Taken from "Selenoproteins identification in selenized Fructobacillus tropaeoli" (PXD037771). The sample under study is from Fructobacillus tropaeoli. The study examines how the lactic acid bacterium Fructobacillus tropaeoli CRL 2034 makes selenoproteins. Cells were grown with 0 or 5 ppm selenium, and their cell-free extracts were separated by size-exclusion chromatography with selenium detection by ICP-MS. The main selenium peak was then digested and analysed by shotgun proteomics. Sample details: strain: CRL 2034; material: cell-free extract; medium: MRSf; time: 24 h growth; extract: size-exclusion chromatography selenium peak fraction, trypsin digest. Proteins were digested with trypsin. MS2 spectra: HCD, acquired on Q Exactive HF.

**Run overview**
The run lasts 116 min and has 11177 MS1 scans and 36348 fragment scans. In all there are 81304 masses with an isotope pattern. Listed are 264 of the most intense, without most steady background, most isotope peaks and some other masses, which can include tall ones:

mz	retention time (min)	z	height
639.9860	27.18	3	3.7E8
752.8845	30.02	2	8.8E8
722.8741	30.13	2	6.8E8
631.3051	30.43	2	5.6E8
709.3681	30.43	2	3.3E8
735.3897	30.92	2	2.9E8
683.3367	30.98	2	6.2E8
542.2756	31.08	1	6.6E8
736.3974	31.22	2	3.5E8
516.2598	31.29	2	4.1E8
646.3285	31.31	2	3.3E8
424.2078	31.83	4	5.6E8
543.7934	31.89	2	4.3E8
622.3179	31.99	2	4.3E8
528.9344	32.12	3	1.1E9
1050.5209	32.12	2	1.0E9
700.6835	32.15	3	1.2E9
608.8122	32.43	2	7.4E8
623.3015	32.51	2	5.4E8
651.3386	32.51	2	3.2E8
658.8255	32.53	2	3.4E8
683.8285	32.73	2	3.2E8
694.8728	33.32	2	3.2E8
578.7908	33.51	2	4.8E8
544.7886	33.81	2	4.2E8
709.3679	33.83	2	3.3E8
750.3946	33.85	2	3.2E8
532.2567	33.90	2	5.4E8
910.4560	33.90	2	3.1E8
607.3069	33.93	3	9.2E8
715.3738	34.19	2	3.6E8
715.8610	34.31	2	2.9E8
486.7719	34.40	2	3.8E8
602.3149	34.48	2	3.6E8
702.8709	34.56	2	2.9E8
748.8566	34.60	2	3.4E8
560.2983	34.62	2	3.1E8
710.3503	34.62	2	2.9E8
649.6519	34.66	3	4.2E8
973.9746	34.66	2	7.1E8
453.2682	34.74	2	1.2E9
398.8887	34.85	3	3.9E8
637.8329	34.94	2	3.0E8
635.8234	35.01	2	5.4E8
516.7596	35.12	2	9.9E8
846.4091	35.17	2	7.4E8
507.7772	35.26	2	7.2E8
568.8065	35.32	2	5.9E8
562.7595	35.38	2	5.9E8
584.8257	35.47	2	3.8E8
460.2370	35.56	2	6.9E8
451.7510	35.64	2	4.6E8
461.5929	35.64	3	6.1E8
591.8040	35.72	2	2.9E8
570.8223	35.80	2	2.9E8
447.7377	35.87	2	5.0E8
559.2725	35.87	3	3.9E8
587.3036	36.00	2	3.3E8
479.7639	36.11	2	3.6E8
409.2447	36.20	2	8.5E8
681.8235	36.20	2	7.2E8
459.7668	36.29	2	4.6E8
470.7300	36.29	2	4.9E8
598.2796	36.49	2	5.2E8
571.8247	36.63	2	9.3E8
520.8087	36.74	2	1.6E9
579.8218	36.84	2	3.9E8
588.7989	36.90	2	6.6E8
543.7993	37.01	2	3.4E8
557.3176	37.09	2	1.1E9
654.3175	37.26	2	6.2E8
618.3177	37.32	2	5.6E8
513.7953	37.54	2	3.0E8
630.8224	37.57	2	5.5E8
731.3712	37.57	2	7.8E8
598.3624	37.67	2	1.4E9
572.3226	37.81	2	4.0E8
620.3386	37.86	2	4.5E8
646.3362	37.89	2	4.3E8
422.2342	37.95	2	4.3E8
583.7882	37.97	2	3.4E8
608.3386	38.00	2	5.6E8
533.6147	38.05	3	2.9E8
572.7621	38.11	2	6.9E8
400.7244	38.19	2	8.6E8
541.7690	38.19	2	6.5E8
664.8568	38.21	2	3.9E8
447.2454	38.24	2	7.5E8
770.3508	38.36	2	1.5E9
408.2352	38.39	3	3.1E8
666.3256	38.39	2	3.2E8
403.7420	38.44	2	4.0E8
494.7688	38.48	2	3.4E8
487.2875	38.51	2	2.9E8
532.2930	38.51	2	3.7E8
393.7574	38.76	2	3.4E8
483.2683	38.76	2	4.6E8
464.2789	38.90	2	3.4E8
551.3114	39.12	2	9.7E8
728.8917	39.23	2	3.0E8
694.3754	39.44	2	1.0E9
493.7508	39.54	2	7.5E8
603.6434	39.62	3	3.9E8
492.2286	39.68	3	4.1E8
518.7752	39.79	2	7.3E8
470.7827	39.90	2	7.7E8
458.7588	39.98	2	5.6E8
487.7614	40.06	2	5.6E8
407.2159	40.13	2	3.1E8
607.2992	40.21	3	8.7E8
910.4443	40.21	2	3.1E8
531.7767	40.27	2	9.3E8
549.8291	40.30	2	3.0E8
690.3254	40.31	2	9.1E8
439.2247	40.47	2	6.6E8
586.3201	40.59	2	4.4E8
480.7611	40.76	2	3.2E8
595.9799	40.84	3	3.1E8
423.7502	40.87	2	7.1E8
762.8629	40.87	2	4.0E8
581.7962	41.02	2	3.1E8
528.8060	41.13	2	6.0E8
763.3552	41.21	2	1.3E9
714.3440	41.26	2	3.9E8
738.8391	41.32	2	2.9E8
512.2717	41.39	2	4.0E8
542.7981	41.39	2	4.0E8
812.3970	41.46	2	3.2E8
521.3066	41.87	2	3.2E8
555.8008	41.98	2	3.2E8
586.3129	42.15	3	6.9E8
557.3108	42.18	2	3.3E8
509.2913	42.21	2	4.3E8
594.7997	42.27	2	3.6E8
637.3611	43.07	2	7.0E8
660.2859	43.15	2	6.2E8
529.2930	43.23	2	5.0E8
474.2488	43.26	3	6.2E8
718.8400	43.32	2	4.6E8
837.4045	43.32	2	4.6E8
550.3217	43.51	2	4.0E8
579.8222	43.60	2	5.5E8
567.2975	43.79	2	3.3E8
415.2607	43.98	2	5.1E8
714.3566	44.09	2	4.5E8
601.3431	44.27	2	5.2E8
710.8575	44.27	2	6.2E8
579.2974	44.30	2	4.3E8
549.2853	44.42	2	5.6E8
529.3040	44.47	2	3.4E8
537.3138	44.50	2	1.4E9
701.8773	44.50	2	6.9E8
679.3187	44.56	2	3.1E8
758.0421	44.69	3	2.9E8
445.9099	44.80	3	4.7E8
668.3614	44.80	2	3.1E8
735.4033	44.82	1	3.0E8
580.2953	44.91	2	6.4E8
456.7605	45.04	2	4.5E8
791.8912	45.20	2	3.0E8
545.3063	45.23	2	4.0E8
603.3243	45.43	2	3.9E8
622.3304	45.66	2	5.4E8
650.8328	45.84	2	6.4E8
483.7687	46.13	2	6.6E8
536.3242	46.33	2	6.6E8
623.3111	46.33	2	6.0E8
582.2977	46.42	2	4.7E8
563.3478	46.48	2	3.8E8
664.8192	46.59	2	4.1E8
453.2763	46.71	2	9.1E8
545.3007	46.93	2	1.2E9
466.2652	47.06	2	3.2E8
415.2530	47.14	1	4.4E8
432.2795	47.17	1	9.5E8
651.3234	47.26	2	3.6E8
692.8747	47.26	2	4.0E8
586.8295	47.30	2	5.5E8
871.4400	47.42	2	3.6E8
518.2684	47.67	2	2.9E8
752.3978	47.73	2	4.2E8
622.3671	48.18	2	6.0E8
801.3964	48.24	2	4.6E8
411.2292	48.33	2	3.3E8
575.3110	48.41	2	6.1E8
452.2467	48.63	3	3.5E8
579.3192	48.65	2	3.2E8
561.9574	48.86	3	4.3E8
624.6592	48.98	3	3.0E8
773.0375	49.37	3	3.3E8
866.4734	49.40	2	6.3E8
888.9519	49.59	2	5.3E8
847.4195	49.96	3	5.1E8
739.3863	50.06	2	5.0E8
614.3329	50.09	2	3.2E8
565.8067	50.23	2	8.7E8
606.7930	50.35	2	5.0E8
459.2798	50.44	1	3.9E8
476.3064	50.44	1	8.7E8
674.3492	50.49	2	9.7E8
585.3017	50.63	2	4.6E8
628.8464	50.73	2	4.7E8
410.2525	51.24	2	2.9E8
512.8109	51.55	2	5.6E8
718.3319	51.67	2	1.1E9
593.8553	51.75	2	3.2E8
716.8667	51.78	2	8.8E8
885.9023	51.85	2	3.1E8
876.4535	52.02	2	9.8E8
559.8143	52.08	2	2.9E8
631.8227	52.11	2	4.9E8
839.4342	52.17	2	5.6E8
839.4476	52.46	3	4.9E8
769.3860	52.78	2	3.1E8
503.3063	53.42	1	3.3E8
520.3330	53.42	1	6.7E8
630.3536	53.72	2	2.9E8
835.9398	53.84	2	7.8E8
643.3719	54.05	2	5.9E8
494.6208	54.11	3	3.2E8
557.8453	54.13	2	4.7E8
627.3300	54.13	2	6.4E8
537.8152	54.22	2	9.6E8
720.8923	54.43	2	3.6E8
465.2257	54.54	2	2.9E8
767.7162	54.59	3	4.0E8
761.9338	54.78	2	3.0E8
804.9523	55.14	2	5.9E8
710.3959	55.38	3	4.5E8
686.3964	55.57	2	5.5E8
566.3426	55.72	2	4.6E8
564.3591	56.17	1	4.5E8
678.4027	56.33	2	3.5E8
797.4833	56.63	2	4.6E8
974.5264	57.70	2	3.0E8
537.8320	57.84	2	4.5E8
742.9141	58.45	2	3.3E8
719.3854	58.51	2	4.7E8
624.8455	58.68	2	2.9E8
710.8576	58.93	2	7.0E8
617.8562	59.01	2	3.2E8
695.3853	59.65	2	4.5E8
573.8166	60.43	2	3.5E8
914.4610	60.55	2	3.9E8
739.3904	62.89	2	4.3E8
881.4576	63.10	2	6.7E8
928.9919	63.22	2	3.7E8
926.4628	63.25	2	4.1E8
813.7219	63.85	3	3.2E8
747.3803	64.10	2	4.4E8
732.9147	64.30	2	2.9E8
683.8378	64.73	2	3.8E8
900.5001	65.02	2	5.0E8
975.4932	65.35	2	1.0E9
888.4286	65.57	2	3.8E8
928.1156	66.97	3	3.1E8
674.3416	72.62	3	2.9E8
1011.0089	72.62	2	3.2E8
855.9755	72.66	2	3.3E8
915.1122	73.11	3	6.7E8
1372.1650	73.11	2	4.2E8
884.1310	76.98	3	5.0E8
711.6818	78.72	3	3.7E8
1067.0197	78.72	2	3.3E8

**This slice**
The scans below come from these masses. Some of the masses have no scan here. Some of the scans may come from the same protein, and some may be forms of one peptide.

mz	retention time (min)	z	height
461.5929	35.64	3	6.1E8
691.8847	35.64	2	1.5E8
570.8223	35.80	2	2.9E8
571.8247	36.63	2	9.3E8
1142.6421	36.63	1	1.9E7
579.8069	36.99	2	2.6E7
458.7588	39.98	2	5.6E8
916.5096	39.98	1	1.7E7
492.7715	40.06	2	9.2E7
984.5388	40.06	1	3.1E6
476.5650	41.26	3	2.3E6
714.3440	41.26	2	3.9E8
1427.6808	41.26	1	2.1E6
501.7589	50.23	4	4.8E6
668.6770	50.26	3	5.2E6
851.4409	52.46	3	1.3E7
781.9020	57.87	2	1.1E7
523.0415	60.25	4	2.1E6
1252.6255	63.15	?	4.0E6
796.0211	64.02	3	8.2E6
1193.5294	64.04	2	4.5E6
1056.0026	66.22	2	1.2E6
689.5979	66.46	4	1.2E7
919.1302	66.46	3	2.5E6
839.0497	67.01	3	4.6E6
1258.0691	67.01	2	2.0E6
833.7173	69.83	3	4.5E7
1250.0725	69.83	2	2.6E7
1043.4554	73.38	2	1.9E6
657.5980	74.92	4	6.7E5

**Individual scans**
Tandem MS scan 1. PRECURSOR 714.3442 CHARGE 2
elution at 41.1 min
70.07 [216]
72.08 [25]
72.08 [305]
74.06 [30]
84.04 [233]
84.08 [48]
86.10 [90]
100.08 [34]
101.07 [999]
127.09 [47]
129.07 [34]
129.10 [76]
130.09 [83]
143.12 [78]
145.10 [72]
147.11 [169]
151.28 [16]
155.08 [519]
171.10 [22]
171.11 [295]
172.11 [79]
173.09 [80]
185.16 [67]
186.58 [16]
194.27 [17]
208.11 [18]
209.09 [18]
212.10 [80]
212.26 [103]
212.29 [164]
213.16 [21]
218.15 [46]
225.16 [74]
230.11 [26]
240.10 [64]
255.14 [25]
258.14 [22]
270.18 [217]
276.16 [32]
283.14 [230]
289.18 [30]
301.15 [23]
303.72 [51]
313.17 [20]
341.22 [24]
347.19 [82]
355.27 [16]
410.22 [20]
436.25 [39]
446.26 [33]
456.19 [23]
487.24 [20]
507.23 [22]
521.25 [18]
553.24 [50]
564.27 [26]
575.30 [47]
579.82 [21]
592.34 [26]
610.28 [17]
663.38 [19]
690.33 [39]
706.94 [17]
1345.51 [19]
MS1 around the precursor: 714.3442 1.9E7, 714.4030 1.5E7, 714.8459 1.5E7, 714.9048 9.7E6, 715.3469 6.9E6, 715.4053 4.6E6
Shortlist:
1. ATQPGPWDEVAEK | 0.99
Assignments: 147.11 is y1 +K | 276.16 is y2 +E | 347.19 is y3 +A | 446.26 is y4 +V | 575.30 is y5 +E | 690.33 is y6 +D | 487.24 is y8 2+ +PW | 564.27 is y10 2+ +PG | 173.09 is b2 +AT | 301.15 is b3 +Q | 129.10 is y1-H2O | 130.09 is y1-NH3 | 258.14 is y2-H2O | 507.23 is y9-NH3 2+ | 155.08 is b2-H2O | 283.14 is b3-H2O | 145.10 is a2 | 456.19 is internal GPWD | 553.24 is internal PGPWD | 70.07 is imm(P) | 72.08 is imm(V) | 74.06 is imm(T) | 84.04 is imm(E-H2O) | 84.08 is imm(K-NH3) | 101.07 is imm(Q)
Probable co-eluting peptide: VAVIGSTHAGVFAAK [z=2] - 171.11 is b2 | 218.15 is y2 | 270.18 is b3 | 289.18 is y3 | 436.25 is y4 | 592.34 is y6 | 663.38 is y7

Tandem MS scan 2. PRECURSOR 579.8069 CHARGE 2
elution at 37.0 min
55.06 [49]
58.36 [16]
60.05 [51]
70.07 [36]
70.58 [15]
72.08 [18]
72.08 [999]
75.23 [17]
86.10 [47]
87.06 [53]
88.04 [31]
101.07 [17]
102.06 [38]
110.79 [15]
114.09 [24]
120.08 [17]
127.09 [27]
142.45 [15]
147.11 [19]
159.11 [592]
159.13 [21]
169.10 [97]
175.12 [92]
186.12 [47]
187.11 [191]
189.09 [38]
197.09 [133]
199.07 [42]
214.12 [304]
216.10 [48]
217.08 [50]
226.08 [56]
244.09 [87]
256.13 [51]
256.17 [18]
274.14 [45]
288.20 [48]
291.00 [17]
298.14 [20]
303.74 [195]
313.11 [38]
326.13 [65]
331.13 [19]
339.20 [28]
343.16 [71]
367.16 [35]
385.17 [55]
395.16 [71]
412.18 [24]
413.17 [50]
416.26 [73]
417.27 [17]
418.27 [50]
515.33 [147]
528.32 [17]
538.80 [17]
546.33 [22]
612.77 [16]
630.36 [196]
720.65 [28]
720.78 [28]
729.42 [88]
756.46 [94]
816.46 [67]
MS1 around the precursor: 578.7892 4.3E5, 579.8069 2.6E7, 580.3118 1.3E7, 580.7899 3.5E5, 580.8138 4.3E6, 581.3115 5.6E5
Shortlist:
1. VNESVDVQLR | 0.99
Assignments: 175.12 is y1 +R | 288.20 is y2 +L | 416.26 is y3 +Q | 515.33 is y4 +V | 630.36 is y5 +D | 729.42 is y6 +V | 816.46 is y7 +S | 214.12 is b2 +VN | 343.16 is b3 +E | 197.09 is b2-NH3 | 326.13 is b3-NH3 | 412.18 is b4-H2O | 413.17 is b4-NH3 | 186.12 is a2 | 189.09 is internal ES-CO | 199.07 is internal ES-H2O | 216.10 is internal NE-CO | 217.08 is internal ES | 226.08 is internal NE-H2O | 244.09 is internal NE | 313.11 is internal NES-H2O | 331.13 is internal NES | 60.05 is imm(S) | 72.08 is imm(V) | 86.10 is imm(L/I) | 87.06 is imm(N) | 88.04 is imm(D) | 101.07 is imm(Q) | 102.06 is imm(E)
Probable co-eluting peptide: SVSEPLQTGIK [z=2] - 147.11 is y1 | 187.11 is b2 | 274.14 is b3 | 418.27 is y4 | 546.33 is y5 | 756.46 is y7

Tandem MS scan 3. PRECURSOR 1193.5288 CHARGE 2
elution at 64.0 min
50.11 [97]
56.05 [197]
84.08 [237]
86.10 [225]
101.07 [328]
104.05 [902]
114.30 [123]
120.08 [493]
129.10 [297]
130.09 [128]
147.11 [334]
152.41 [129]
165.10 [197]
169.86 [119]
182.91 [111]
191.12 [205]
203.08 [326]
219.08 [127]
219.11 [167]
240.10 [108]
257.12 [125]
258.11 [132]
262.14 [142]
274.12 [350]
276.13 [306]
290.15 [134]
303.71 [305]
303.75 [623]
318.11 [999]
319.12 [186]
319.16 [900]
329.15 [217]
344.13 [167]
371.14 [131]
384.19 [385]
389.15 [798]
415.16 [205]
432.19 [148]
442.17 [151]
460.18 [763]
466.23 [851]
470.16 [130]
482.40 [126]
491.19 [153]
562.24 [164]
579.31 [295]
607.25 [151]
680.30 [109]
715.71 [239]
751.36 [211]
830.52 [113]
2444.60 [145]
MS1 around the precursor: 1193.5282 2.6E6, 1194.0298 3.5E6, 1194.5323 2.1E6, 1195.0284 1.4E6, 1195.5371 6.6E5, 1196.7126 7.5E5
Shortlist:
1. ADMAAFQQDDEGAATLGDIFGDK | 0.90
Assignments: 147.11 is y1 +K | 262.14 is y2 +D | 319.16 is y3 +G | 466.23 is y4 +F | 579.31 is y5 +I | 751.36 is y7 +GD | 318.11 is b3 +ADM | 389.15 is b4 +A | 460.18 is b5 +A | 607.25 is b6 +F | 129.10 is y1-H2O | 130.09 is y1-NH3 | 371.14 is b4-H2O | 442.17 is b5-H2O | 432.19 is a5 | 191.12 is internal AF-CO | 203.08 is internal MA | 219.11 is internal AF | 240.10 is internal EGA-H2O | 257.12 is internal QQ | 258.11 is internal EGA | 274.12 is internal MAA | 276.13 is internal FQ | 290.15 is internal AAF | 329.15 is internal EGAA | 84.08 is imm(K-NH3) | 86.10 is imm(L/I) | 101.07 is imm(Q) | 104.05 is imm(M) | 120.08 is imm(F)

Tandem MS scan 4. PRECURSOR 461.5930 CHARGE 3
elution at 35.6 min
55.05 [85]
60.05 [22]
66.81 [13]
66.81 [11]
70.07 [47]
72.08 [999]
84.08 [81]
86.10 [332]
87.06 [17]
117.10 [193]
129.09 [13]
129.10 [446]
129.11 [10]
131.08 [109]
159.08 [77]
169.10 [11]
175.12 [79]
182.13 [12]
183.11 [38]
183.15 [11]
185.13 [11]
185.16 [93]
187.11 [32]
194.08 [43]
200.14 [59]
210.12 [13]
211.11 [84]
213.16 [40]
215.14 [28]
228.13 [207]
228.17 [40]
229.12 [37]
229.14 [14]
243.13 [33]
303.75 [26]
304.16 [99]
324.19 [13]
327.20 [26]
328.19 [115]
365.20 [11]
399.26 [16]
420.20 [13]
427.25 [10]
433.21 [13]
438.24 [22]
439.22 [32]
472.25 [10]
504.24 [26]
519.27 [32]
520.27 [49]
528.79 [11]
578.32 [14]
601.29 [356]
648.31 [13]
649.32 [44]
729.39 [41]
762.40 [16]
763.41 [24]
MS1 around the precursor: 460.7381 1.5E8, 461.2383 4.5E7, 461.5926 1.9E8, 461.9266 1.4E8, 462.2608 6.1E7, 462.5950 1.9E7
Shortlist:
1. VQVLDVKPAEER | 0.99
Assignments: 175.12 is y1 +R | 304.16 is y2 +E | 433.21 is y3 +E | 504.24 is y4 +A | 601.29 is y5 +P | 729.39 is y6 +K | 365.20 is y6 2+ | 472.25 is y8 2+ +DV | 528.79 is y9 2+ +L | 578.32 is y10 2+ +V | 228.13 is b2 +VQ | 327.20 is b3 +V | 520.27 is y9-NH3 2+ | 210.12 is b2-H2O | 211.11 is b2-NH3 | 200.14 is a2 | 169.10 is internal PA | 185.16 is internal VL-CO | 213.16 is internal VL | 228.17 is internal VK | 229.12 is internal LD | 328.19 is internal VLD | 70.07 is imm(P) | 72.08 is imm(V) | 84.08 is imm(K-NH3) | 86.10 is imm(L/I) | 129.11 is imm(R) | 229.14 is b2 isotope

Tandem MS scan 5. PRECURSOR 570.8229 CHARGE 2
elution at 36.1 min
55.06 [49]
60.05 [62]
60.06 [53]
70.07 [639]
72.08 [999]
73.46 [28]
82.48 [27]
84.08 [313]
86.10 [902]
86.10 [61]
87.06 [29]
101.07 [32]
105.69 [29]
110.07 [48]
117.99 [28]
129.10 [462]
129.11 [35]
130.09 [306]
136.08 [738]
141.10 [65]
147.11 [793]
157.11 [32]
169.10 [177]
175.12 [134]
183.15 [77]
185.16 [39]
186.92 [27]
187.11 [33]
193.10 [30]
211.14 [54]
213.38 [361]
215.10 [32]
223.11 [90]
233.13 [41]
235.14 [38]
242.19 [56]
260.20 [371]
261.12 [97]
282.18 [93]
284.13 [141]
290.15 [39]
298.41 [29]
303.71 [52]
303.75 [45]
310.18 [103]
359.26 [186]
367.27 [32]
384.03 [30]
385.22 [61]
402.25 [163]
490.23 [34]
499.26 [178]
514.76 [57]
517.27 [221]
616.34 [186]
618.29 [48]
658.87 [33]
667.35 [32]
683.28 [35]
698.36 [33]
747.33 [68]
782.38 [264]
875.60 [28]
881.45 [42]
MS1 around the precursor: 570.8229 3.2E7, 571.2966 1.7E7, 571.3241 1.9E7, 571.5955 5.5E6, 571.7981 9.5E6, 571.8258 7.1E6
Shortlist:
1. RVENPADVLK | 0.99
Assignments: 147.11 is y1 +K | 260.20 is y2 +L | 359.26 is y3 +V | 385.22 is b3 +RVE | 499.26 is b4 +N | 667.35 is b6 +PA | 782.38 is b7 +D | 881.45 is b8 +V | 129.10 is y1-H2O | 130.09 is y1-NH3 | 242.19 is y2-H2O | 290.15 is b5-NH3 2+ | 129.11 is a1 | 141.10 is internal PA-CO | 169.10 is internal PA | 187.11 is internal DV-CO | 215.10 is internal DV | 284.13 is internal PAD | 70.07 is imm(P) | 72.08 is imm(V) | 84.08 is imm(K-NH3) | 86.10 is imm(L/I) | 87.06 is imm(N)
Probable co-eluting peptide: LPAIEQAEDR [z=2] - 175.12 is y1 | 282.18 is b3 | 490.23 is y4 | 618.29 is y5 | 747.33 is y6

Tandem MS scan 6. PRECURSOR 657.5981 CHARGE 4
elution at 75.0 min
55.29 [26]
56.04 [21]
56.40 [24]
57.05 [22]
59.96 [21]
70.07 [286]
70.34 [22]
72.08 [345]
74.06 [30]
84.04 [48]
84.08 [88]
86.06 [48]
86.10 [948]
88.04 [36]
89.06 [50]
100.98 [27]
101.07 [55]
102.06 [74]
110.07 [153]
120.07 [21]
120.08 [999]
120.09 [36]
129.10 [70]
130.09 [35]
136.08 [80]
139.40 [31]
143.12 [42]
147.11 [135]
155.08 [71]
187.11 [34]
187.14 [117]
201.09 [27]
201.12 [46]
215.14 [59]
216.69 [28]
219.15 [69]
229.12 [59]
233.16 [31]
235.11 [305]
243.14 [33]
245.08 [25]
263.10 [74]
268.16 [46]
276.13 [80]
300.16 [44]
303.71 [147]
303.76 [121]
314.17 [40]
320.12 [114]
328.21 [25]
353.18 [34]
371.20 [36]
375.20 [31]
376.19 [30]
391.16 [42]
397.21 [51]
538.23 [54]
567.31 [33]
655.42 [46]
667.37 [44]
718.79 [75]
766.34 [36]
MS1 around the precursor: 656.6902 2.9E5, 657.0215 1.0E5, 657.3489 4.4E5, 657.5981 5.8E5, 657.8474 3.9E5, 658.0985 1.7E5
Shortlist:
1. DFGAFVEIFPGIEGLVHVSQISHK picked at isotope +1 | 0.80
Assignments: 147.11 is y1 +K | 74.06 is y1 2+ | 371.20 is y3 +SH | 667.37 is y12 2+ | 263.10 is b2 +DF | 320.12 is b3 +G | 391.16 is b4 +A | 538.23 is b5 +F | 766.34 is b7 +VE | 129.10 is y1-H2O | 130.09 is y1-NH3 | 88.04 is a1 | 235.11 is a2 | 155.08 is internal PG | 187.11 is internal VS | 201.12 is internal IS | 215.14 is internal EI-CO | 229.12 is internal VE | 243.14 is internal EI | 268.16 is internal PGI | 276.13 is internal FGA | 300.16 is internal GIE | 375.20 is internal GAFV | 376.19 is internal FVE | 397.21 is internal PGIE | 567.31 is internal PGIEGL | 70.07 is imm(P) | 72.08 is imm(V) | 84.04 is imm(E-H2O) | 84.08 is imm(K-NH3) | 86.10 is imm(L/I) | 101.07 is imm(Q) | 102.06 is imm(E) | 110.07 is imm(H) | 120.08 is imm(F)

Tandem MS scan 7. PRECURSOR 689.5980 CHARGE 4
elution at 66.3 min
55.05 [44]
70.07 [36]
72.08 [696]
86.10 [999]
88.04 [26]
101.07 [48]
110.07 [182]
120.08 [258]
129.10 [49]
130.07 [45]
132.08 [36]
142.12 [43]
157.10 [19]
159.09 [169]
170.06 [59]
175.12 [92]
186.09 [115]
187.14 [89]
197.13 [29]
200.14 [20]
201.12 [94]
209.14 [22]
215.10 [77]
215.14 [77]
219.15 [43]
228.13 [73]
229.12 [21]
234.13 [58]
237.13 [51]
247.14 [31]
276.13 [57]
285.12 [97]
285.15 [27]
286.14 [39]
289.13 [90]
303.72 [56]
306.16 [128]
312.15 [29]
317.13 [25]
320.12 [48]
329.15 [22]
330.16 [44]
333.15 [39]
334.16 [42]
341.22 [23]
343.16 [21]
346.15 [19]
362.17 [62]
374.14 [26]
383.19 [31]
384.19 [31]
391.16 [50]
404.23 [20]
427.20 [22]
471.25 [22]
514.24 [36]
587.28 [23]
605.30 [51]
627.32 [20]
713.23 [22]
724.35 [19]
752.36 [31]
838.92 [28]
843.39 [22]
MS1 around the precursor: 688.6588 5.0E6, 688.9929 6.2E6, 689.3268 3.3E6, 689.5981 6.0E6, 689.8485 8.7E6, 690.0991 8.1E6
Shortlist:
1. LTDFGAFVDLGGVDGLVHVSEISHDR | 0.90
Assignments: 175.12 is y1 +R | 427.20 is y3 +HD | 514.24 is y4 +S | 627.32 is y5 +I | 843.39 is y7 +SE | 838.92 is y16 2+ | 215.14 is b2 +LT | 330.16 is b3 +D | 605.30 is b6 +FGA | 752.36 is b7 +F | 197.13 is b2-H2O | 312.15 is b3-H2O | 587.28 is b6-H2O | 187.14 is a2 | 129.10 is internal GV-CO | 157.10 is internal GV | 201.12 is internal IS | 209.14 is internal VH-CO | 215.10 is internal VD | 219.15 is internal FV-CO | 228.13 is internal LGG | 237.13 is internal VH | 247.14 is internal FV | 276.13 is internal FGA | 286.14 is internal DLG | 320.12 is internal DFG | 329.15 is internal GGVD | 343.16 is internal DLGG | 362.17 is internal FVD | 391.16 is internal DFGA | 72.08 is imm(V) | 86.10 is imm(L/I) | 88.04 is imm(D) | 110.07 is imm(H) | 120.08 is imm(F)

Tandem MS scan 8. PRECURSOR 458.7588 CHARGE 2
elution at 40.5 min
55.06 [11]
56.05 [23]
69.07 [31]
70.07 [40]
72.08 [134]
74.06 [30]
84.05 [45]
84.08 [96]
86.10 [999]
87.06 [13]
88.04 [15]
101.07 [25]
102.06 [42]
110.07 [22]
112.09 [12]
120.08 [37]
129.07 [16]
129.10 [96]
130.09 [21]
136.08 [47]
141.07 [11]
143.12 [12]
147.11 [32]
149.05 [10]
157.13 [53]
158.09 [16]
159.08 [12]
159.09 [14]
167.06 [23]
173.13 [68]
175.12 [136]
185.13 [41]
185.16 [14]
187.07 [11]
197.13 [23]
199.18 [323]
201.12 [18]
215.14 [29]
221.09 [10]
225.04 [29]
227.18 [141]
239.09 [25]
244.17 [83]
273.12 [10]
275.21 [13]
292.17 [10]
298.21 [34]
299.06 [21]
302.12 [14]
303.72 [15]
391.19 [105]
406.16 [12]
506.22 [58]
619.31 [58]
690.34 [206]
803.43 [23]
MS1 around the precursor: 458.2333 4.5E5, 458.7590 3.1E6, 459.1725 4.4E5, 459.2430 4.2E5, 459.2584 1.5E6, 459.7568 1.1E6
Shortlist:
1. ILALDTDR | 0.99
Assignments: 175.12 is y1 +R | 391.19 is y3 +TD | 506.22 is y4 +D | 619.31 is y5 +L | 690.34 is y6 +A | 803.43 is y7 +L | 227.18 is b2 +IL | 298.21 is b3 +A | 158.09 is y1-NH3 | 273.12 is y2-NH3 | 199.18 is a2 | 157.13 is internal LA-CO | 185.13 is internal LA | 74.06 is imm(T) | 86.10 is imm(L/I) | 88.04 is imm(D) | 112.09 is imm(R-NH3)

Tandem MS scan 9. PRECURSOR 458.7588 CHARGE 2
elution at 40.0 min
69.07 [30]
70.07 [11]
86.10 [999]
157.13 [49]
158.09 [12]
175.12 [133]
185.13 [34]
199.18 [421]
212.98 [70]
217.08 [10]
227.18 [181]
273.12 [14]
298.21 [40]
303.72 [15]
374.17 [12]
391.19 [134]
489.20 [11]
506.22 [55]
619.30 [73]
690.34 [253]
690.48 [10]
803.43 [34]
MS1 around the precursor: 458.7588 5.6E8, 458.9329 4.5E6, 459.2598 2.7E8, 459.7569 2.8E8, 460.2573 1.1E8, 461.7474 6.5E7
The same precursor as scan 8 and at about the same time. Shared peaks include scan 8's b2, b3, y1, y3, y4, y5, y6 and y7.
Shortlist:
1. ILALDTDR | 0.99
Assignments: 175.12 is y1 +R | 391.19 is y3 +TD | 506.22 is y4 +D | 619.30 is y5 +L | 690.34 is y6 +A | 803.43 is y7 +L | 227.18 is b2 +IL | 298.21 is b3 +A | 158.09 is y1-NH3 | 273.12 is y2-NH3 | 374.17 is y3-NH3 | 489.20 is y4-NH3 | 199.18 is a2 | 157.13 is internal LA-CO | 185.13 is internal LA | 217.08 is internal DT | 86.10 is imm(L/I)

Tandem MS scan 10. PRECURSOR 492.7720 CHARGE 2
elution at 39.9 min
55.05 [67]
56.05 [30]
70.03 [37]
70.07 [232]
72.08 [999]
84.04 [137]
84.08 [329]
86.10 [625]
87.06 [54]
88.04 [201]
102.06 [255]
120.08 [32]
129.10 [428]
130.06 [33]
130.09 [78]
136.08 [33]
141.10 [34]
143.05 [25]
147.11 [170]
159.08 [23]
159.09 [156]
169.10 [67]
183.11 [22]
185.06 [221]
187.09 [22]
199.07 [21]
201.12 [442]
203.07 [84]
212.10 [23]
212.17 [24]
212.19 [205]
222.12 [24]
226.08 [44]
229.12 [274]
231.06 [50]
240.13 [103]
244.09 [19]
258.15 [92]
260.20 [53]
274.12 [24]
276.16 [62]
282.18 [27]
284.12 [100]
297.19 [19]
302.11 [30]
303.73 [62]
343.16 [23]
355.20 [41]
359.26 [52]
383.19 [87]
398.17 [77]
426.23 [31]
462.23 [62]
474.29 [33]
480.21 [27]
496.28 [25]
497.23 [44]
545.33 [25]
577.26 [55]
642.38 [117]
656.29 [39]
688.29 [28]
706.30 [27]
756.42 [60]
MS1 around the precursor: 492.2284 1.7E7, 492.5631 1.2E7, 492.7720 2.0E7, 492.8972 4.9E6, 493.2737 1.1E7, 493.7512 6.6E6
Relative to scan 5, this peptide measures about 156.10 Da lighter. Shared peaks include scan 5's y1, y2 and y3. Moved by the same mass: that scan's b3 to 229.12 (b2 here), b4 to 343.16 (b3 here).
Shortlist:
1. VENPADVLK | 0.99
Assignments: 147.11 is y1 +K | 260.20 is y2 +L | 359.26 is y3 +V | 474.29 is y4 +D | 545.33 is y5 +A | 642.38 is y6 +P | 756.42 is y7 +N | 229.12 is b2 +VE | 343.16 is b3 +N | 129.10 is y1-H2O | 130.09 is y1-NH3 | 201.12 is a2 | 141.10 is internal PA-CO | 169.10 is internal PA | 212.10 is internal NP | 226.08 is internal EN-H2O | 244.09 is internal EN | 284.12 is internal PAD | 383.19 is internal PADV | 398.17 is internal NPAD | 496.28 is internal PADVL | 70.07 is imm(P) | 72.08 is imm(V) | 84.04 is imm(E-H2O) | 84.08 is imm(K-NH3) | 86.10 is imm(L/I) | 87.06 is imm(N) | 88.04 is imm(D) | 102.06 is imm(E)
Probable co-eluting peptide: DDEKPALEDWEK [z=3] - 231.06 is b2 | 276.16 is y2 | 462.23 is y3 | 577.26 is y4 | 656.29 is b6 | 706.30 is y5

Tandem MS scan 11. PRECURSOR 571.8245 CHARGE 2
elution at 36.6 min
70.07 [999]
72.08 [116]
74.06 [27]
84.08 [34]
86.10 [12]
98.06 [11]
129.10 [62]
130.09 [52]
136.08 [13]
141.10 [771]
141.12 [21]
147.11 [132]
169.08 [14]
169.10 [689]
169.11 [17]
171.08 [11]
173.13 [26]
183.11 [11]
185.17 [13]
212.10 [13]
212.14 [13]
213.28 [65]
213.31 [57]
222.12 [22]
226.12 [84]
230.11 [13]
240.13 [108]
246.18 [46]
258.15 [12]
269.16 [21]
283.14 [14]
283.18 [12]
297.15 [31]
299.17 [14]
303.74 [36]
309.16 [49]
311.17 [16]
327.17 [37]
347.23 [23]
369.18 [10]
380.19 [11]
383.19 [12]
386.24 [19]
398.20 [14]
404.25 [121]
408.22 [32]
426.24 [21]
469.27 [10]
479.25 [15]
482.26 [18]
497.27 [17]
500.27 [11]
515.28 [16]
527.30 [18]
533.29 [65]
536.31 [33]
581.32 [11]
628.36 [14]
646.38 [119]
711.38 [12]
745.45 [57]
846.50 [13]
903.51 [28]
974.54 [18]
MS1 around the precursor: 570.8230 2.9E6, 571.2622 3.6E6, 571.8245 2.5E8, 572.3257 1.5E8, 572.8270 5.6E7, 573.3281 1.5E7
Shortlist:
1. APAGTVLEGTVK | 0.99
Assignments: 147.11 is y1 +K | 246.18 is y2 +V | 347.23 is y3 +T | 404.25 is y4 +G | 533.29 is y5 +E | 646.38 is y6 +L | 745.45 is y7 +V | 846.50 is y8 +T | 903.51 is y9 +G | 974.54 is y10 +A | 536.31 is y11 2+ +P | 169.10 is b2 +AP | 240.13 is b3 +A | 297.15 is b4 +G | 398.20 is b5 +T | 497.27 is b6 +V | 129.10 is y1-H2O | 130.09 is y1-NH3 | 386.24 is y4-H2O | 515.28 is y5-H2O | 527.30 is y11-H2O 2+ | 222.12 is b3-H2O | 380.19 is b5-H2O | 479.25 is b6-H2O | 141.10 is a2 | 212.14 is a3 | 269.16 is a4 | 212.10 is internal AGT-H2O | 226.12 is internal PAG | 230.11 is internal AGT | 258.15 is internal GTV | 327.17 is internal PAGT | 426.24 is internal PAGTV | 70.07 is imm(P) | 72.08 is imm(V) | 74.06 is imm(T) | 84.08 is imm(K-NH3) | 86.10 is imm(L/I)

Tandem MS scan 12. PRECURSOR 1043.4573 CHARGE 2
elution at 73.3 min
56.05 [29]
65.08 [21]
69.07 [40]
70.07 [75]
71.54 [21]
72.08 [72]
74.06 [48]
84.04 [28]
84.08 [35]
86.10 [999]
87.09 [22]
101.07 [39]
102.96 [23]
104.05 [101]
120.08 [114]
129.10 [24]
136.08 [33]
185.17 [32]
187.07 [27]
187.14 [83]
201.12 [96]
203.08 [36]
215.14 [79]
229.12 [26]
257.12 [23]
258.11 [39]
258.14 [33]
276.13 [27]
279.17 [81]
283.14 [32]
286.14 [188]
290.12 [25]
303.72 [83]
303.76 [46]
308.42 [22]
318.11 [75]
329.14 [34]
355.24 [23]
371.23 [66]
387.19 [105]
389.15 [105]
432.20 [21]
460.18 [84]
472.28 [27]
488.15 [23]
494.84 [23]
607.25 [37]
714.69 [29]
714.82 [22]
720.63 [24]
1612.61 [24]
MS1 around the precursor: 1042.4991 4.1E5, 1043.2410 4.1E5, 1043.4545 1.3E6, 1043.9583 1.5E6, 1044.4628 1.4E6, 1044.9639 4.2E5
Against scan 3, the neutral mass is about 300.14 Da lighter. The peaks in common include scan 3's b3, b4, b5 and b6. Moved by the same mass: that scan's y5 to 279.17 (y2 here).
Shortlist:
1. ADMAAFQQDDEGAATLGDIF | 0.80
Assignments: 279.17 is y2 +IF | 187.07 is b2 +AD | 318.11 is b3 +M | 389.15 is b4 +A | 460.18 is b5 +A | 607.25 is b6 +F | 290.12 is a3 | 187.14 is internal TL-CO | 201.12 is internal DI-CO | 203.08 is internal MA | 215.14 is internal TL | 229.12 is internal DI | 257.12 is internal QQ | 258.11 is internal EGA | 276.13 is internal FQ | 286.14 is internal LGD | 329.14 is internal EGAA | 74.06 is imm(T) | 84.04 is imm(E-H2O) | 86.10 is imm(L/I) | 101.07 is imm(Q) | 104.05 is imm(M) | 120.08 is imm(F)

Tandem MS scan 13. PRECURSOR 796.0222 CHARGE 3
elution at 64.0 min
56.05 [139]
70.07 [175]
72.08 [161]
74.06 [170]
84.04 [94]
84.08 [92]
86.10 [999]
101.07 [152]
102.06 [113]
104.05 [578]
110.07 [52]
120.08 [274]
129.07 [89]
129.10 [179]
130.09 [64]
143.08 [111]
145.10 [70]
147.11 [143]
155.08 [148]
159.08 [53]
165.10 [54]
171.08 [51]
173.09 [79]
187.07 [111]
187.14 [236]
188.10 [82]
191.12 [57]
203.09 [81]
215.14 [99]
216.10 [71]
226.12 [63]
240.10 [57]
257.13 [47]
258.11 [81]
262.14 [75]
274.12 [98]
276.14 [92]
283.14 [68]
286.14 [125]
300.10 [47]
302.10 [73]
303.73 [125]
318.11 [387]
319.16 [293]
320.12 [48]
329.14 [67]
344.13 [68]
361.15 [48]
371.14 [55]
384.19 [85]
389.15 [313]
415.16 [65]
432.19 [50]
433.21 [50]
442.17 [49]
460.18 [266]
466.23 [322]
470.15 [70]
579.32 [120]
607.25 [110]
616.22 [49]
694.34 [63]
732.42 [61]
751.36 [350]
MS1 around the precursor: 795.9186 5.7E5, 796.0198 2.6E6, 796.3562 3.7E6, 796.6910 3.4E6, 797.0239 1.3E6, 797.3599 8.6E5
Same neutral mass as scan 3, in a different charge state and at about the same time. Recurring here: that scan's b5, b6, y1, y2, y3, y4, y5 and y7.
Shortlist:
1. ADMAAFQQDDEGAATLGDIFGDK | 0.99
Assignments: 147.11 is y1 +K | 74.06 is y1 2+ | 262.14 is y2 +D | 319.16 is y3 +G | 466.23 is y4 +F | 579.32 is y5 +I | 694.34 is y6 +D | 751.36 is y7 +G | 187.07 is b2 +AD | 318.11 is b3 +M | 389.15 is b4 +A | 460.18 is b5 +A | 607.25 is b6 +F | 129.10 is y1-H2O | 130.09 is y1-NH3 | 300.10 is b3-H2O | 371.14 is b4-H2O | 442.17 is b5-H2O | 159.08 is a2 | 361.15 is a4 | 432.19 is a5 | 129.07 is internal GA | 143.08 is internal AA | 145.10 is internal AT-CO | 155.08 is internal AT-H2O | 173.09 is internal AT | 187.14 is internal TL-CO | 203.09 is internal MA | 215.14 is internal TL | 240.10 is internal EGA-H2O | 257.13 is internal QQ | 258.11 is internal EGA | 274.12 is internal MAA | 276.14 is internal FQ | 286.14 is internal LGD | 302.10 is internal DEG | 320.12 is internal FGD | 329.14 is internal EGAA | 433.21 is internal GDIF | 84.04 is imm(E-H2O) | 84.08 is imm(K-NH3) | 86.10 is imm(L/I) | 101.07 is imm(Q) | 102.06 is imm(E) | 104.05 is imm(M) | 120.08 is imm(F)

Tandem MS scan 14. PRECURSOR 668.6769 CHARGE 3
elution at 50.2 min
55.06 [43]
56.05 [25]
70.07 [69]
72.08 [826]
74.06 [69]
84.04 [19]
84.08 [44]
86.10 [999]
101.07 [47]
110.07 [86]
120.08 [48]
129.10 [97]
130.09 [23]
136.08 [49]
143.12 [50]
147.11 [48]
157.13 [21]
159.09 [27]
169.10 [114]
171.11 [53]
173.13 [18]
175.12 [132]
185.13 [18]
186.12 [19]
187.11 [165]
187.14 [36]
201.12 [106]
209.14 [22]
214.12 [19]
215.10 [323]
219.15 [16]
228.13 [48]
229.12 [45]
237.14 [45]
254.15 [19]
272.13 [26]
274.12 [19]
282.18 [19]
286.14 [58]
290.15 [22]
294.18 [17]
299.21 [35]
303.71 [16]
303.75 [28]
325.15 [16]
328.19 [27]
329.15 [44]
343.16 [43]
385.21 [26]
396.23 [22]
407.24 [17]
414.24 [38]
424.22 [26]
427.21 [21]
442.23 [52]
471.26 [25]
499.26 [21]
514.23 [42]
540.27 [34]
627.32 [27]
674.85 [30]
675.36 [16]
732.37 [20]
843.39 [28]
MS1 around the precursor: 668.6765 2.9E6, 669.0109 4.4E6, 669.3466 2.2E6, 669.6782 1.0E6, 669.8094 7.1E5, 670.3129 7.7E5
Compared with scan 7, this peptide measures about 751.35 Da lighter. The peaks in common include that scan's y1, y3, y4, y5 and y7.
Shortlist:
1. VDLGGVDGLVHVSEISHDR | 0.99
Assignments: 175.12 is y1 +R | 290.15 is y2 +D | 427.21 is y3 +H | 514.23 is y4 +S | 627.32 is y5 +I | 843.39 is y7 +SE | 540.27 is y9 2+ +HV | 674.85 is y12 2+ +GLV | 732.37 is y13 2+ +D | 215.10 is b2 +VD | 328.19 is b3 +L | 385.21 is b4 +G | 442.23 is b5 +G | 424.22 is b5-H2O | 187.11 is a2 | 414.24 is a5 | 143.12 is internal LG-CO | 171.11 is internal LG | 173.13 is internal IS-CO | 201.12 is internal IS | 209.14 is internal VH-CO | 214.12 is internal GGV | 228.13 is internal LGG | 229.12 is internal DL | 237.14 is internal VH | 272.13 is internal GVD | 286.14 is internal DLG | 329.15 is internal GGVD | 343.16 is internal DLGG | 407.24 is internal GLVH | 72.08 is imm(V) | 84.04 is imm(E-H2O) | 86.10 is imm(L/I) | 110.07 is imm(H)

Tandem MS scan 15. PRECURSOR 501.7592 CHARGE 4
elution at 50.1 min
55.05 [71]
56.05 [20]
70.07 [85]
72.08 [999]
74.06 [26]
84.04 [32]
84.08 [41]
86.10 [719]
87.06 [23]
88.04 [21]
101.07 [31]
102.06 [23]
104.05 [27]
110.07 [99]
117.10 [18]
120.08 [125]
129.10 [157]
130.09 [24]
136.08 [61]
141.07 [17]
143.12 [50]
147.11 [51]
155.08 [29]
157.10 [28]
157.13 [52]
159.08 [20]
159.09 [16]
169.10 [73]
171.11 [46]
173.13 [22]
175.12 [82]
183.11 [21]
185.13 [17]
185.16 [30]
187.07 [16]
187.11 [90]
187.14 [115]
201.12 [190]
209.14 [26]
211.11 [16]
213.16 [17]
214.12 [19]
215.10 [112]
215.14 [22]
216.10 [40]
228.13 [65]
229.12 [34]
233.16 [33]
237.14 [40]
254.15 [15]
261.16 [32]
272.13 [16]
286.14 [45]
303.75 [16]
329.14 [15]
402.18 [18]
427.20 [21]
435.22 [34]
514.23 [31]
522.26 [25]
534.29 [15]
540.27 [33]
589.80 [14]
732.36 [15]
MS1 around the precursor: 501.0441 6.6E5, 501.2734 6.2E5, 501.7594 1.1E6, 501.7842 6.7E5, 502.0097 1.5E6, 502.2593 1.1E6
The same neutral mass as scan 14, at another charge and at about the same time. Shared peaks include scan 14's b2, y1, y3, y4, y9 2+ and y13 2+.
Shortlist:
1. VDLGGVDGLVHVSEISHDR | 0.70
Assignments: 175.12 is y1 +R | 427.20 is y3 +HD | 514.23 is y4 +S | 540.27 is y9 2+ | 589.80 is y10 2+ +V | 732.36 is y13 2+ +DGL | 215.10 is b2 +VD | 187.11 is a2 | 129.10 is internal GV-CO | 143.12 is internal LG-CO | 157.10 is internal GV | 171.11 is internal LG | 173.13 is internal IS-CO | 183.11 is internal IS-H2O | 185.16 is internal LV-CO | 201.12 is internal IS | 209.14 is internal VH-CO | 213.16 is internal LV | 214.12 is internal GGV | 228.13 is internal LGG | 229.12 is internal DL | 237.14 is internal VH | 272.13 is internal GVD | 286.14 is internal DLG | 329.14 is internal GGVD | 72.08 is imm(V) | 84.04 is imm(E-H2O) | 86.10 is imm(L/I) | 88.04 is imm(D) | 102.06 is imm(E) | 110.07 is imm(H)

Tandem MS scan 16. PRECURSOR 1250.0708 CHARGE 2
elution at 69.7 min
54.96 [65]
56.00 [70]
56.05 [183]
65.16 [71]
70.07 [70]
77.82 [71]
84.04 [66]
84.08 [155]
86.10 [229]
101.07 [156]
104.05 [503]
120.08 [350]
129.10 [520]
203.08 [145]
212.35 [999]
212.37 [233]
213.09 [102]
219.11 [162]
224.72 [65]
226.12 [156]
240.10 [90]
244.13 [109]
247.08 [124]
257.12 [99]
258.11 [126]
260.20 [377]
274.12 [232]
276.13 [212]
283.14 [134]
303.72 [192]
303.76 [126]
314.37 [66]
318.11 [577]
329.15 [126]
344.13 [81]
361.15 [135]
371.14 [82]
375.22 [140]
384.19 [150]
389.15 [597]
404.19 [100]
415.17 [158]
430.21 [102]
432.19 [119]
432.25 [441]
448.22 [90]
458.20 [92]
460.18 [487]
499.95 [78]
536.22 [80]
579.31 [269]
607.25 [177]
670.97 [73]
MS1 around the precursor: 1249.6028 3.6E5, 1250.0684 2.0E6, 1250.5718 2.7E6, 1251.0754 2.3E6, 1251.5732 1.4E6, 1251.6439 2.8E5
Compared with scan 13, the neutral mass is about 113.08 Da heavier. Recurring here: scan 13's b3, b4, b5 and b6. Shifted by that mass: scan 13's y1 to 260.20 (y2 here), y2 to 375.22 (y3 here), y3 to 432.25 (y4 here), y4 to 579.31 (y5 here).
Shortlist:
1. ADMAAFQQDDEGAATLGDIFGDKL | 0.90
Assignments: 260.20 is y2 +KL | 375.22 is y3 +D | 432.25 is y4 +G | 579.31 is y5 +F | 318.11 is b3 +ADM | 389.15 is b4 +A | 460.18 is b5 +A | 607.25 is b6 +F | 371.14 is b4-H2O | 361.15 is a4 | 432.19 is a5 | 203.08 is internal MA | 219.11 is internal AF | 240.10 is internal EGA-H2O | 244.13 is internal DK | 247.08 is internal DM | 257.12 is internal QQ | 258.11 is internal EGA | 274.12 is internal MAA | 276.13 is internal FQ | 84.04 is imm(E-H2O) | 84.08 is imm(K-NH3) | 86.10 is imm(L/I) | 101.07 is imm(Q) | 104.05 is imm(M) | 120.08 is imm(F)

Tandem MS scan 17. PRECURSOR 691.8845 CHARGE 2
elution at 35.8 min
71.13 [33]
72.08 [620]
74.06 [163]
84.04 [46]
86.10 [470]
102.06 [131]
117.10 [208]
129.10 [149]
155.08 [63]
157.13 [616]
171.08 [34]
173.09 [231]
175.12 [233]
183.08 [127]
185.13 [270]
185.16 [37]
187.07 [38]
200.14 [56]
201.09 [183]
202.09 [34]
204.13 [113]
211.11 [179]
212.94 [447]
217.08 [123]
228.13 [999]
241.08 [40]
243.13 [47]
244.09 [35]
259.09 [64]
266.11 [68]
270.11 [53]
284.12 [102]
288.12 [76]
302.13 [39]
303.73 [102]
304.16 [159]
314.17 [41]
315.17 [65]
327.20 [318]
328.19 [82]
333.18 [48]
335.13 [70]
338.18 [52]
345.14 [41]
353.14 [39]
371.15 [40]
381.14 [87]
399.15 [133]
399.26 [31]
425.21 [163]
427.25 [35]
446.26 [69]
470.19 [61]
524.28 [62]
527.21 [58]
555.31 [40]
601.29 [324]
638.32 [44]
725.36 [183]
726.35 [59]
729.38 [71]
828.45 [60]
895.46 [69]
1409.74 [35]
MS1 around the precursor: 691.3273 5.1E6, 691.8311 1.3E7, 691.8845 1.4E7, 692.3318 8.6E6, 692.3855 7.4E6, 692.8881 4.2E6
The same neutral mass as scan 4, in a different charge state and at about the same time. The peaks in common include scan 4's b2, b3, y1, y2, y5 and y6.
Shortlist:
1. VQVLDVKPAEER | 0.99
Assignments: 175.12 is y1 +R | 304.16 is y2 +E | 601.29 is y5 +PAE | 729.38 is y6 +K | 828.45 is y7 +V | 228.13 is b2 +VQ | 327.20 is b3 +V | 555.31 is b5 +LD | 211.11 is b2-NH3 | 200.14 is a2 | 241.08 is internal EE-H2O | 259.09 is internal EE | 328.19 is internal VLD | 427.25 is internal VLDV | 72.08 is imm(V) | 84.04 is imm(E-H2O) | 86.10 is imm(L/I) | 102.06 is imm(E)
Probable co-eluting peptide: EATDAGLSNVSYR [z=2] - 201.09 is b2 | 302.13 is b3 | 338.18 is y2 | 425.21 is y3 | 524.28 is y4 | 638.32 is y5 | 725.36 is y6 | 895.46 is y8

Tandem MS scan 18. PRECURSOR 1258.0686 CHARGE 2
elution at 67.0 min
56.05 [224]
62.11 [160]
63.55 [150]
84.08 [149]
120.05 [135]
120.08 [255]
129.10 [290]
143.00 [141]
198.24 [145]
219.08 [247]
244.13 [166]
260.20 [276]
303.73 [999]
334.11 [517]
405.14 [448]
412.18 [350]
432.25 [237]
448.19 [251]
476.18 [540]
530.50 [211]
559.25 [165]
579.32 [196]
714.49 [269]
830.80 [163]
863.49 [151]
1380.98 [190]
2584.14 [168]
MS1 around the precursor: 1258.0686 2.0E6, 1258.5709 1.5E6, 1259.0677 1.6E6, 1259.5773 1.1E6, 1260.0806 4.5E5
Against scan 16, the neutral mass is about 16.00 Da heavier. Shared peaks include that scan's y2, y4 and y5. Moved by the same mass: scan 16's b3 to 334.11, b4 to 405.14, b5 to 476.18.
Shortlist:
1. ADM[Oxidation]AAFQQDDEGAATLGDIFGDKL | 0.90
Assignments: 260.20 is y2 +KL | 432.25 is y4 +GD | 579.32 is y5 +F | 334.11 is b3 +ADM[Oxidation] | 405.14 is b4 +A | 476.18 is b5 +A | 412.18 is b5-CH4SO | 559.25 is b6-CH4SO | 448.19 is a5 | 244.13 is internal AAT | 84.08 is imm(K-NH3) | 120.08 is imm(F)

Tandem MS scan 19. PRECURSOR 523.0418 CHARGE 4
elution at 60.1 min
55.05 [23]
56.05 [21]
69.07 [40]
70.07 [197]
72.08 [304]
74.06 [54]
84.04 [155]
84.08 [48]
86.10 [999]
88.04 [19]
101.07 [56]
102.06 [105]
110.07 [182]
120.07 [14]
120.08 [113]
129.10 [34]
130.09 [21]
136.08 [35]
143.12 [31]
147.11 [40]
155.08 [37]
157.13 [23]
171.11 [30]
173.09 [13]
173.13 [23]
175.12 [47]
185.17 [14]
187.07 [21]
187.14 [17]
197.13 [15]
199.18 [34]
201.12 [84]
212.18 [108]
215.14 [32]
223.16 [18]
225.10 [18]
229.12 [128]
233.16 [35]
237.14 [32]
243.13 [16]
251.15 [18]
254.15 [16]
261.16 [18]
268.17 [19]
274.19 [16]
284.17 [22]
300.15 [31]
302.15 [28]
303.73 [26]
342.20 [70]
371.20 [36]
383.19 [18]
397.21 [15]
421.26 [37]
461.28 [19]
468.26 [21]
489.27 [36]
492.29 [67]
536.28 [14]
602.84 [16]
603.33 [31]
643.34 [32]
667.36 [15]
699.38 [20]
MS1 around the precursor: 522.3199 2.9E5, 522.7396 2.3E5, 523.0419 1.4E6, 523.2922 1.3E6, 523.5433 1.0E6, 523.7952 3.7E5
Shortlist:
1. VEIFPGIEGLVHVSQISHK | 0.99
Assignments: 147.11 is y1 +K | 74.06 is y1 2+ | 284.17 is y2 +H | 371.20 is y3 +S | 699.38 is y6 +SQI | 468.26 is y8 2+ +HV | 602.84 is y11 2+ +GLV | 667.36 is y12 2+ +E | 229.12 is b2 +VE | 342.20 is b3 +I | 489.27 is b4 +F | 643.34 is b6 +PG | 129.10 is y1-H2O | 130.09 is y1-NH3 | 201.12 is a2 | 461.28 is a4 | 143.12 is internal GI-CO | 155.08 is internal PG | 171.11 is internal GI | 187.07 is internal EG | 215.14 is internal EI-CO | 225.10 is internal SH | 233.16 is internal IF-CO | 237.14 is internal VH | 243.13 is internal EI | 261.16 is internal IF | 268.17 is internal PGI | 300.15 is internal GIE | 302.15 is internal FPG | 397.21 is internal PGIE | 70.07 is imm(P) | 72.08 is imm(V) | 84.04 is imm(E-H2O) | 84.08 is imm(K-NH3) | 86.10 is imm(L/I) | 101.07 is imm(Q) | 102.06 is imm(E) | 110.07 is imm(H) | 120.08 is imm(F)

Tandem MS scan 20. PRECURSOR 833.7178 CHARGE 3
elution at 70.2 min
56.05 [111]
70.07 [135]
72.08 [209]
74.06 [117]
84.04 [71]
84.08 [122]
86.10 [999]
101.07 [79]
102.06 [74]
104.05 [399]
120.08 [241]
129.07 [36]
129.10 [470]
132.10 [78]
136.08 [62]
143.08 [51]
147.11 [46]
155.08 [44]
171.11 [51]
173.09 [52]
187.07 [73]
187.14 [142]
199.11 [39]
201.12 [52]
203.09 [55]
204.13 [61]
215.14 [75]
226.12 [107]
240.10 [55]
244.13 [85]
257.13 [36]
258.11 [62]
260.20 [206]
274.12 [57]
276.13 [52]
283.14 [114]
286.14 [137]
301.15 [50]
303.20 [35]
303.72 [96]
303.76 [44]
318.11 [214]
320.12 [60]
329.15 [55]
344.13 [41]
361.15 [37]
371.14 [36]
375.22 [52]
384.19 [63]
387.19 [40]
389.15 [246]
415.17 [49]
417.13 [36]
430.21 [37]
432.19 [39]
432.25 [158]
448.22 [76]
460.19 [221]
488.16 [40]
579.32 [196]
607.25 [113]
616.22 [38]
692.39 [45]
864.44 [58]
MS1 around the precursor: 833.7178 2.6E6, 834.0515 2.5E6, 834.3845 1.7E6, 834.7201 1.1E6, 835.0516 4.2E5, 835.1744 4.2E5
The same neutral mass as scan 16, at another charge. The peaks in common include scan 16's b3, b4, b5, b6, y2, y3, y4 and y5.
Shortlist:
1. ADMAAFQQDDEGAATLGDIFGDKL | 0.99
Assignments: 132.10 is y1 +L | 260.20 is y2 +K | 375.22 is y3 +D | 432.25 is y4 +G | 579.32 is y5 +F | 692.39 is y6 +I | 864.44 is y8 +GD | 187.07 is b2 +AD | 318.11 is b3 +M | 389.15 is b4 +A | 460.19 is b5 +A | 607.25 is b6 +F | 361.15 is a4 | 432.19 is a5 | 129.07 is internal GA | 143.08 is internal AA | 155.08 is internal AT-H2O | 171.11 is internal LG | 173.09 is internal AT | 187.14 is internal TL-CO | 203.09 is internal MA | 215.14 is internal TL | 240.10 is internal EGA-H2O | 244.13 is internal DK | 257.13 is internal QQ | 258.11 is internal EGA | 274.12 is internal MAA | 276.13 is internal FQ | 286.14 is internal LGD | 301.15 is internal GDK | 320.12 is internal FGD | 329.15 is internal EGAA | 387.19 is internal TLGD | 417.13 is internal DDEG | 448.22 is internal FGDK | 488.16 is internal QDDE | 74.06 is imm(T) | 84.04 is imm(E-H2O) | 84.08 is imm(K-NH3) | 86.10 is imm(L/I) | 101.07 is imm(Q) | 102.06 is imm(E) | 104.05 is imm(M) | 120.08 is imm(F)

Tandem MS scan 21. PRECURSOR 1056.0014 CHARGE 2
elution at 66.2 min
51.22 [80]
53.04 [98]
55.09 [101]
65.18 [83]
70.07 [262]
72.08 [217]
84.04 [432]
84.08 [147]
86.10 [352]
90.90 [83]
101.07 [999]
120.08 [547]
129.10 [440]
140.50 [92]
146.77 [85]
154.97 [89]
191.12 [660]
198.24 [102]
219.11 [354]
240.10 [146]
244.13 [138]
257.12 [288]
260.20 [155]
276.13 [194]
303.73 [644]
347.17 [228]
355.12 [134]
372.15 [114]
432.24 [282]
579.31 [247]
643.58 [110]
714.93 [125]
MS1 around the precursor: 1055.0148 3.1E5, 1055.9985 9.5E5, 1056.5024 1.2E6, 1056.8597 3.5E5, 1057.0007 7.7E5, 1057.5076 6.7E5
Relative to scan 16, the neutral mass is about 388.14 Da lighter. Recurring here: that scan's y2, y4 and y5. Shifted by that mass: scan 16's b6 to 219.11 (b2 here).
Shortlist:
1. AFQQDDEGAATLGDIFGDKL | 0.85
Assignments: 260.20 is y2 +KL | 432.24 is y4 +GD | 579.31 is y5 +F | 219.11 is b2 +AF | 347.17 is b3 +Q | 191.12 is a2 | 244.13 is internal AAT | 372.15 is internal QQD | 84.04 is imm(E-H2O) | 84.08 is imm(K-NH3) | 86.10 is imm(L/I) | 101.07 is imm(Q) | 120.08 is imm(F)

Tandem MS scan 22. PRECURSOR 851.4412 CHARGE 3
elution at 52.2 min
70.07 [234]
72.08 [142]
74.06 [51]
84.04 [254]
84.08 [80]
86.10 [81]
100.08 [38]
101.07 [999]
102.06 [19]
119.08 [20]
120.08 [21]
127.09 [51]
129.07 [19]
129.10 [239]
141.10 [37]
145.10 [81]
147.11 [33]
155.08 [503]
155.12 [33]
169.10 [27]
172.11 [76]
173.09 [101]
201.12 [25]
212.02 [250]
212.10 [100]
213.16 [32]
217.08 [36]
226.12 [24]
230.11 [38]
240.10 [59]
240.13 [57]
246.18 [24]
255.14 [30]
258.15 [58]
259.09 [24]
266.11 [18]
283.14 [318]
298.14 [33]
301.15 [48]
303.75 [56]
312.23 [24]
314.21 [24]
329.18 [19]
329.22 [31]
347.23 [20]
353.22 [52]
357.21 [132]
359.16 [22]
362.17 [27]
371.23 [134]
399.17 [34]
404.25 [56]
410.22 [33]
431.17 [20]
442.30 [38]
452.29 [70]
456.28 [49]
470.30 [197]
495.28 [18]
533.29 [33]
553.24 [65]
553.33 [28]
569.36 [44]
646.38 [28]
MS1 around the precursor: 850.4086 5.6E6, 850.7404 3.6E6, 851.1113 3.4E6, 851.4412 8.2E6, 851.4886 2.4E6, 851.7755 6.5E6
Shortlist:
1. ATQPGPWDEVAEKAPAGTVLEGTVK picked at isotope +1 | 0.90
Assignments: 147.11 is y1 +K | 74.06 is y1 2+ | 246.18 is y2 +V | 347.23 is y3 +T | 404.25 is y4 +G | 533.29 is y5 +E | 646.38 is y6 +L | 173.09 is b2 +AT | 301.15 is b3 +Q | 129.10 is y1-H2O | 329.22 is y3-H2O | 258.15 is y5-H2O 2+ | 155.08 is b2-H2O | 283.14 is b3-H2O | 145.10 is a2 | 212.10 is internal AGT-H2O | 226.12 is internal PAG | 230.11 is internal AGT | 240.13 is internal APA | 314.21 is internal TVL | 329.18 is internal AEK | 371.23 is internal GTVL | 399.17 is internal PWD | 553.24 is internal PGPWD | 70.07 is imm(P) | 72.08 is imm(V) | 84.04 is imm(E-H2O) | 84.08 is imm(K-NH3) | 86.10 is imm(L/I) | 101.07 is imm(Q) | 102.06 is imm(E)

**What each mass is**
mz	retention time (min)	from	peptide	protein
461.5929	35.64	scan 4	VQVLDVKPAEER	Ribosomal protein S1 (RpsA) (A0ABN9YIH6)
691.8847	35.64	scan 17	VQVLDVKPAEER	Ribosomal protein S1 (RpsA) (A0ABN9YIH6)
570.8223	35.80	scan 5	RVENPADVLK	Ribosomal protein S1 (RpsA) (A0ABN9YIH6)
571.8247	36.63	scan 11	APAGTVLEGTVK	Ribosomal protein S1 (RpsA) (A0ABN9YIH6)
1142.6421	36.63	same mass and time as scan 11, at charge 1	APAGTVLEGTVK	Ribosomal protein S1 (RpsA) (A0ABN9YIH6)
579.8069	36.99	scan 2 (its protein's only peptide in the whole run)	VNESVDVQLR	Tetratricopeptide repeat protein (A0A3F3GY52) (rests on one peptide)
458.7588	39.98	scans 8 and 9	ILALDTDR	Ribosomal protein S1 (RpsA) (A0ABN9YIH6)
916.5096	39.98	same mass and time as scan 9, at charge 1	ILALDTDR	Ribosomal protein S1 (RpsA) (A0ABN9YIH6)
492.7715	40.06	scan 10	VENPADVLK	Ribosomal protein S1 (RpsA) (A0ABN9YIH6)
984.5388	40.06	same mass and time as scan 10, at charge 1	VENPADVLK	Ribosomal protein S1 (RpsA) (A0ABN9YIH6)
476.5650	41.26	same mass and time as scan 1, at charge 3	ATQPGPWDEVAEK	Ribosomal protein S1 (RpsA) (A0ABN9YIH6)
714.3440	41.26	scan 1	ATQPGPWDEVAEK	Ribosomal protein S1 (RpsA) (A0ABN9YIH6)
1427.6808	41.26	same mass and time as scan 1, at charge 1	ATQPGPWDEVAEK	Ribosomal protein S1 (RpsA) (A0ABN9YIH6)
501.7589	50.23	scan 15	VDLGGVDGLVHVSEISHDR (uncertain)	Ribosomal protein S1 (RpsA) (A0ABN9YIH6), if the peptide is right
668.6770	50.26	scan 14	VDLGGVDGLVHVSEISHDR	Ribosomal protein S1 (RpsA) (A0ABN9YIH6)
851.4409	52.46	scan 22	ATQPGPWDEVAEKAPAGTVLEGTVK picked at isotope +1	Ribosomal protein S1 (RpsA) (A0ABN9YIH6)
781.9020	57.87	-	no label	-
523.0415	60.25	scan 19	VEIFPGIEGLVHVSQISHK	Ribosomal protein S1 (RpsA) (A0ABN9YIH6)
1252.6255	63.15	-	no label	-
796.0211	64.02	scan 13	ADMAAFQQDDEGAATLGDIFGDK	Ribosomal protein S1 (RpsA) (A0ABN9YIH6)
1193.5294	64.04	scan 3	ADMAAFQQDDEGAATLGDIFGDK	Ribosomal protein S1 (RpsA) (A0ABN9YIH6)
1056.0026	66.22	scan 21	AFQQDDEGAATLGDIFGDKL	Ribosomal protein S1 (RpsA) (A0ABN9YIH6)
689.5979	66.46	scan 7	LTDFGAFVDLGGVDGLVHVSEISHDR	Ribosomal protein S1 (RpsA) (A0ABN9YIH6)
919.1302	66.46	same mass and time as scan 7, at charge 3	LTDFGAFVDLGGVDGLVHVSEISHDR	Ribosomal protein S1 (RpsA) (A0ABN9YIH6)
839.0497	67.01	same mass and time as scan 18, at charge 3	ADM[Oxidation]AAFQQDDEGAATLGDIFGDKL	Ribosomal protein S1 (RpsA) (A0ABN9YIH6)
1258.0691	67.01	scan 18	ADM[Oxidation]AAFQQDDEGAATLGDIFGDKL	Ribosomal protein S1 (RpsA) (A0ABN9YIH6)
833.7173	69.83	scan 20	ADMAAFQQDDEGAATLGDIFGDKL	Ribosomal protein S1 (RpsA) (A0ABN9YIH6)
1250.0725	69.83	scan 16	ADMAAFQQDDEGAATLGDIFGDKL	Ribosomal protein S1 (RpsA) (A0ABN9YIH6)
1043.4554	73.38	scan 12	ADMAAFQQDDEGAATLGDIF (uncertain)	Ribosomal protein S1 (RpsA) (A0ABN9YIH6), if the peptide is right
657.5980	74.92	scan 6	DFGAFVEIFPGIEGLVHVSQISHK picked at isotope +1 (uncertain)	Ribosomal protein S1 (RpsA) (A0ABN9YIH6), if the peptide is right

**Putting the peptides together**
- Scans 1, 3, 4, 5, 7, 8, 9, 10, 11, 13, 14, 16, 17, 18, 19, 20, 21 and 22: 13 peptides of Ribosomal protein S1 (RpsA) (R53137_KAKDMLNK_00085, A0ABN9YIH6). These scans cover residues 207-232, 250-257, 266-290, 299-327, 334-345 and 373-396 of its 396 residues. Scans 6, 12 and 15 may belong here too.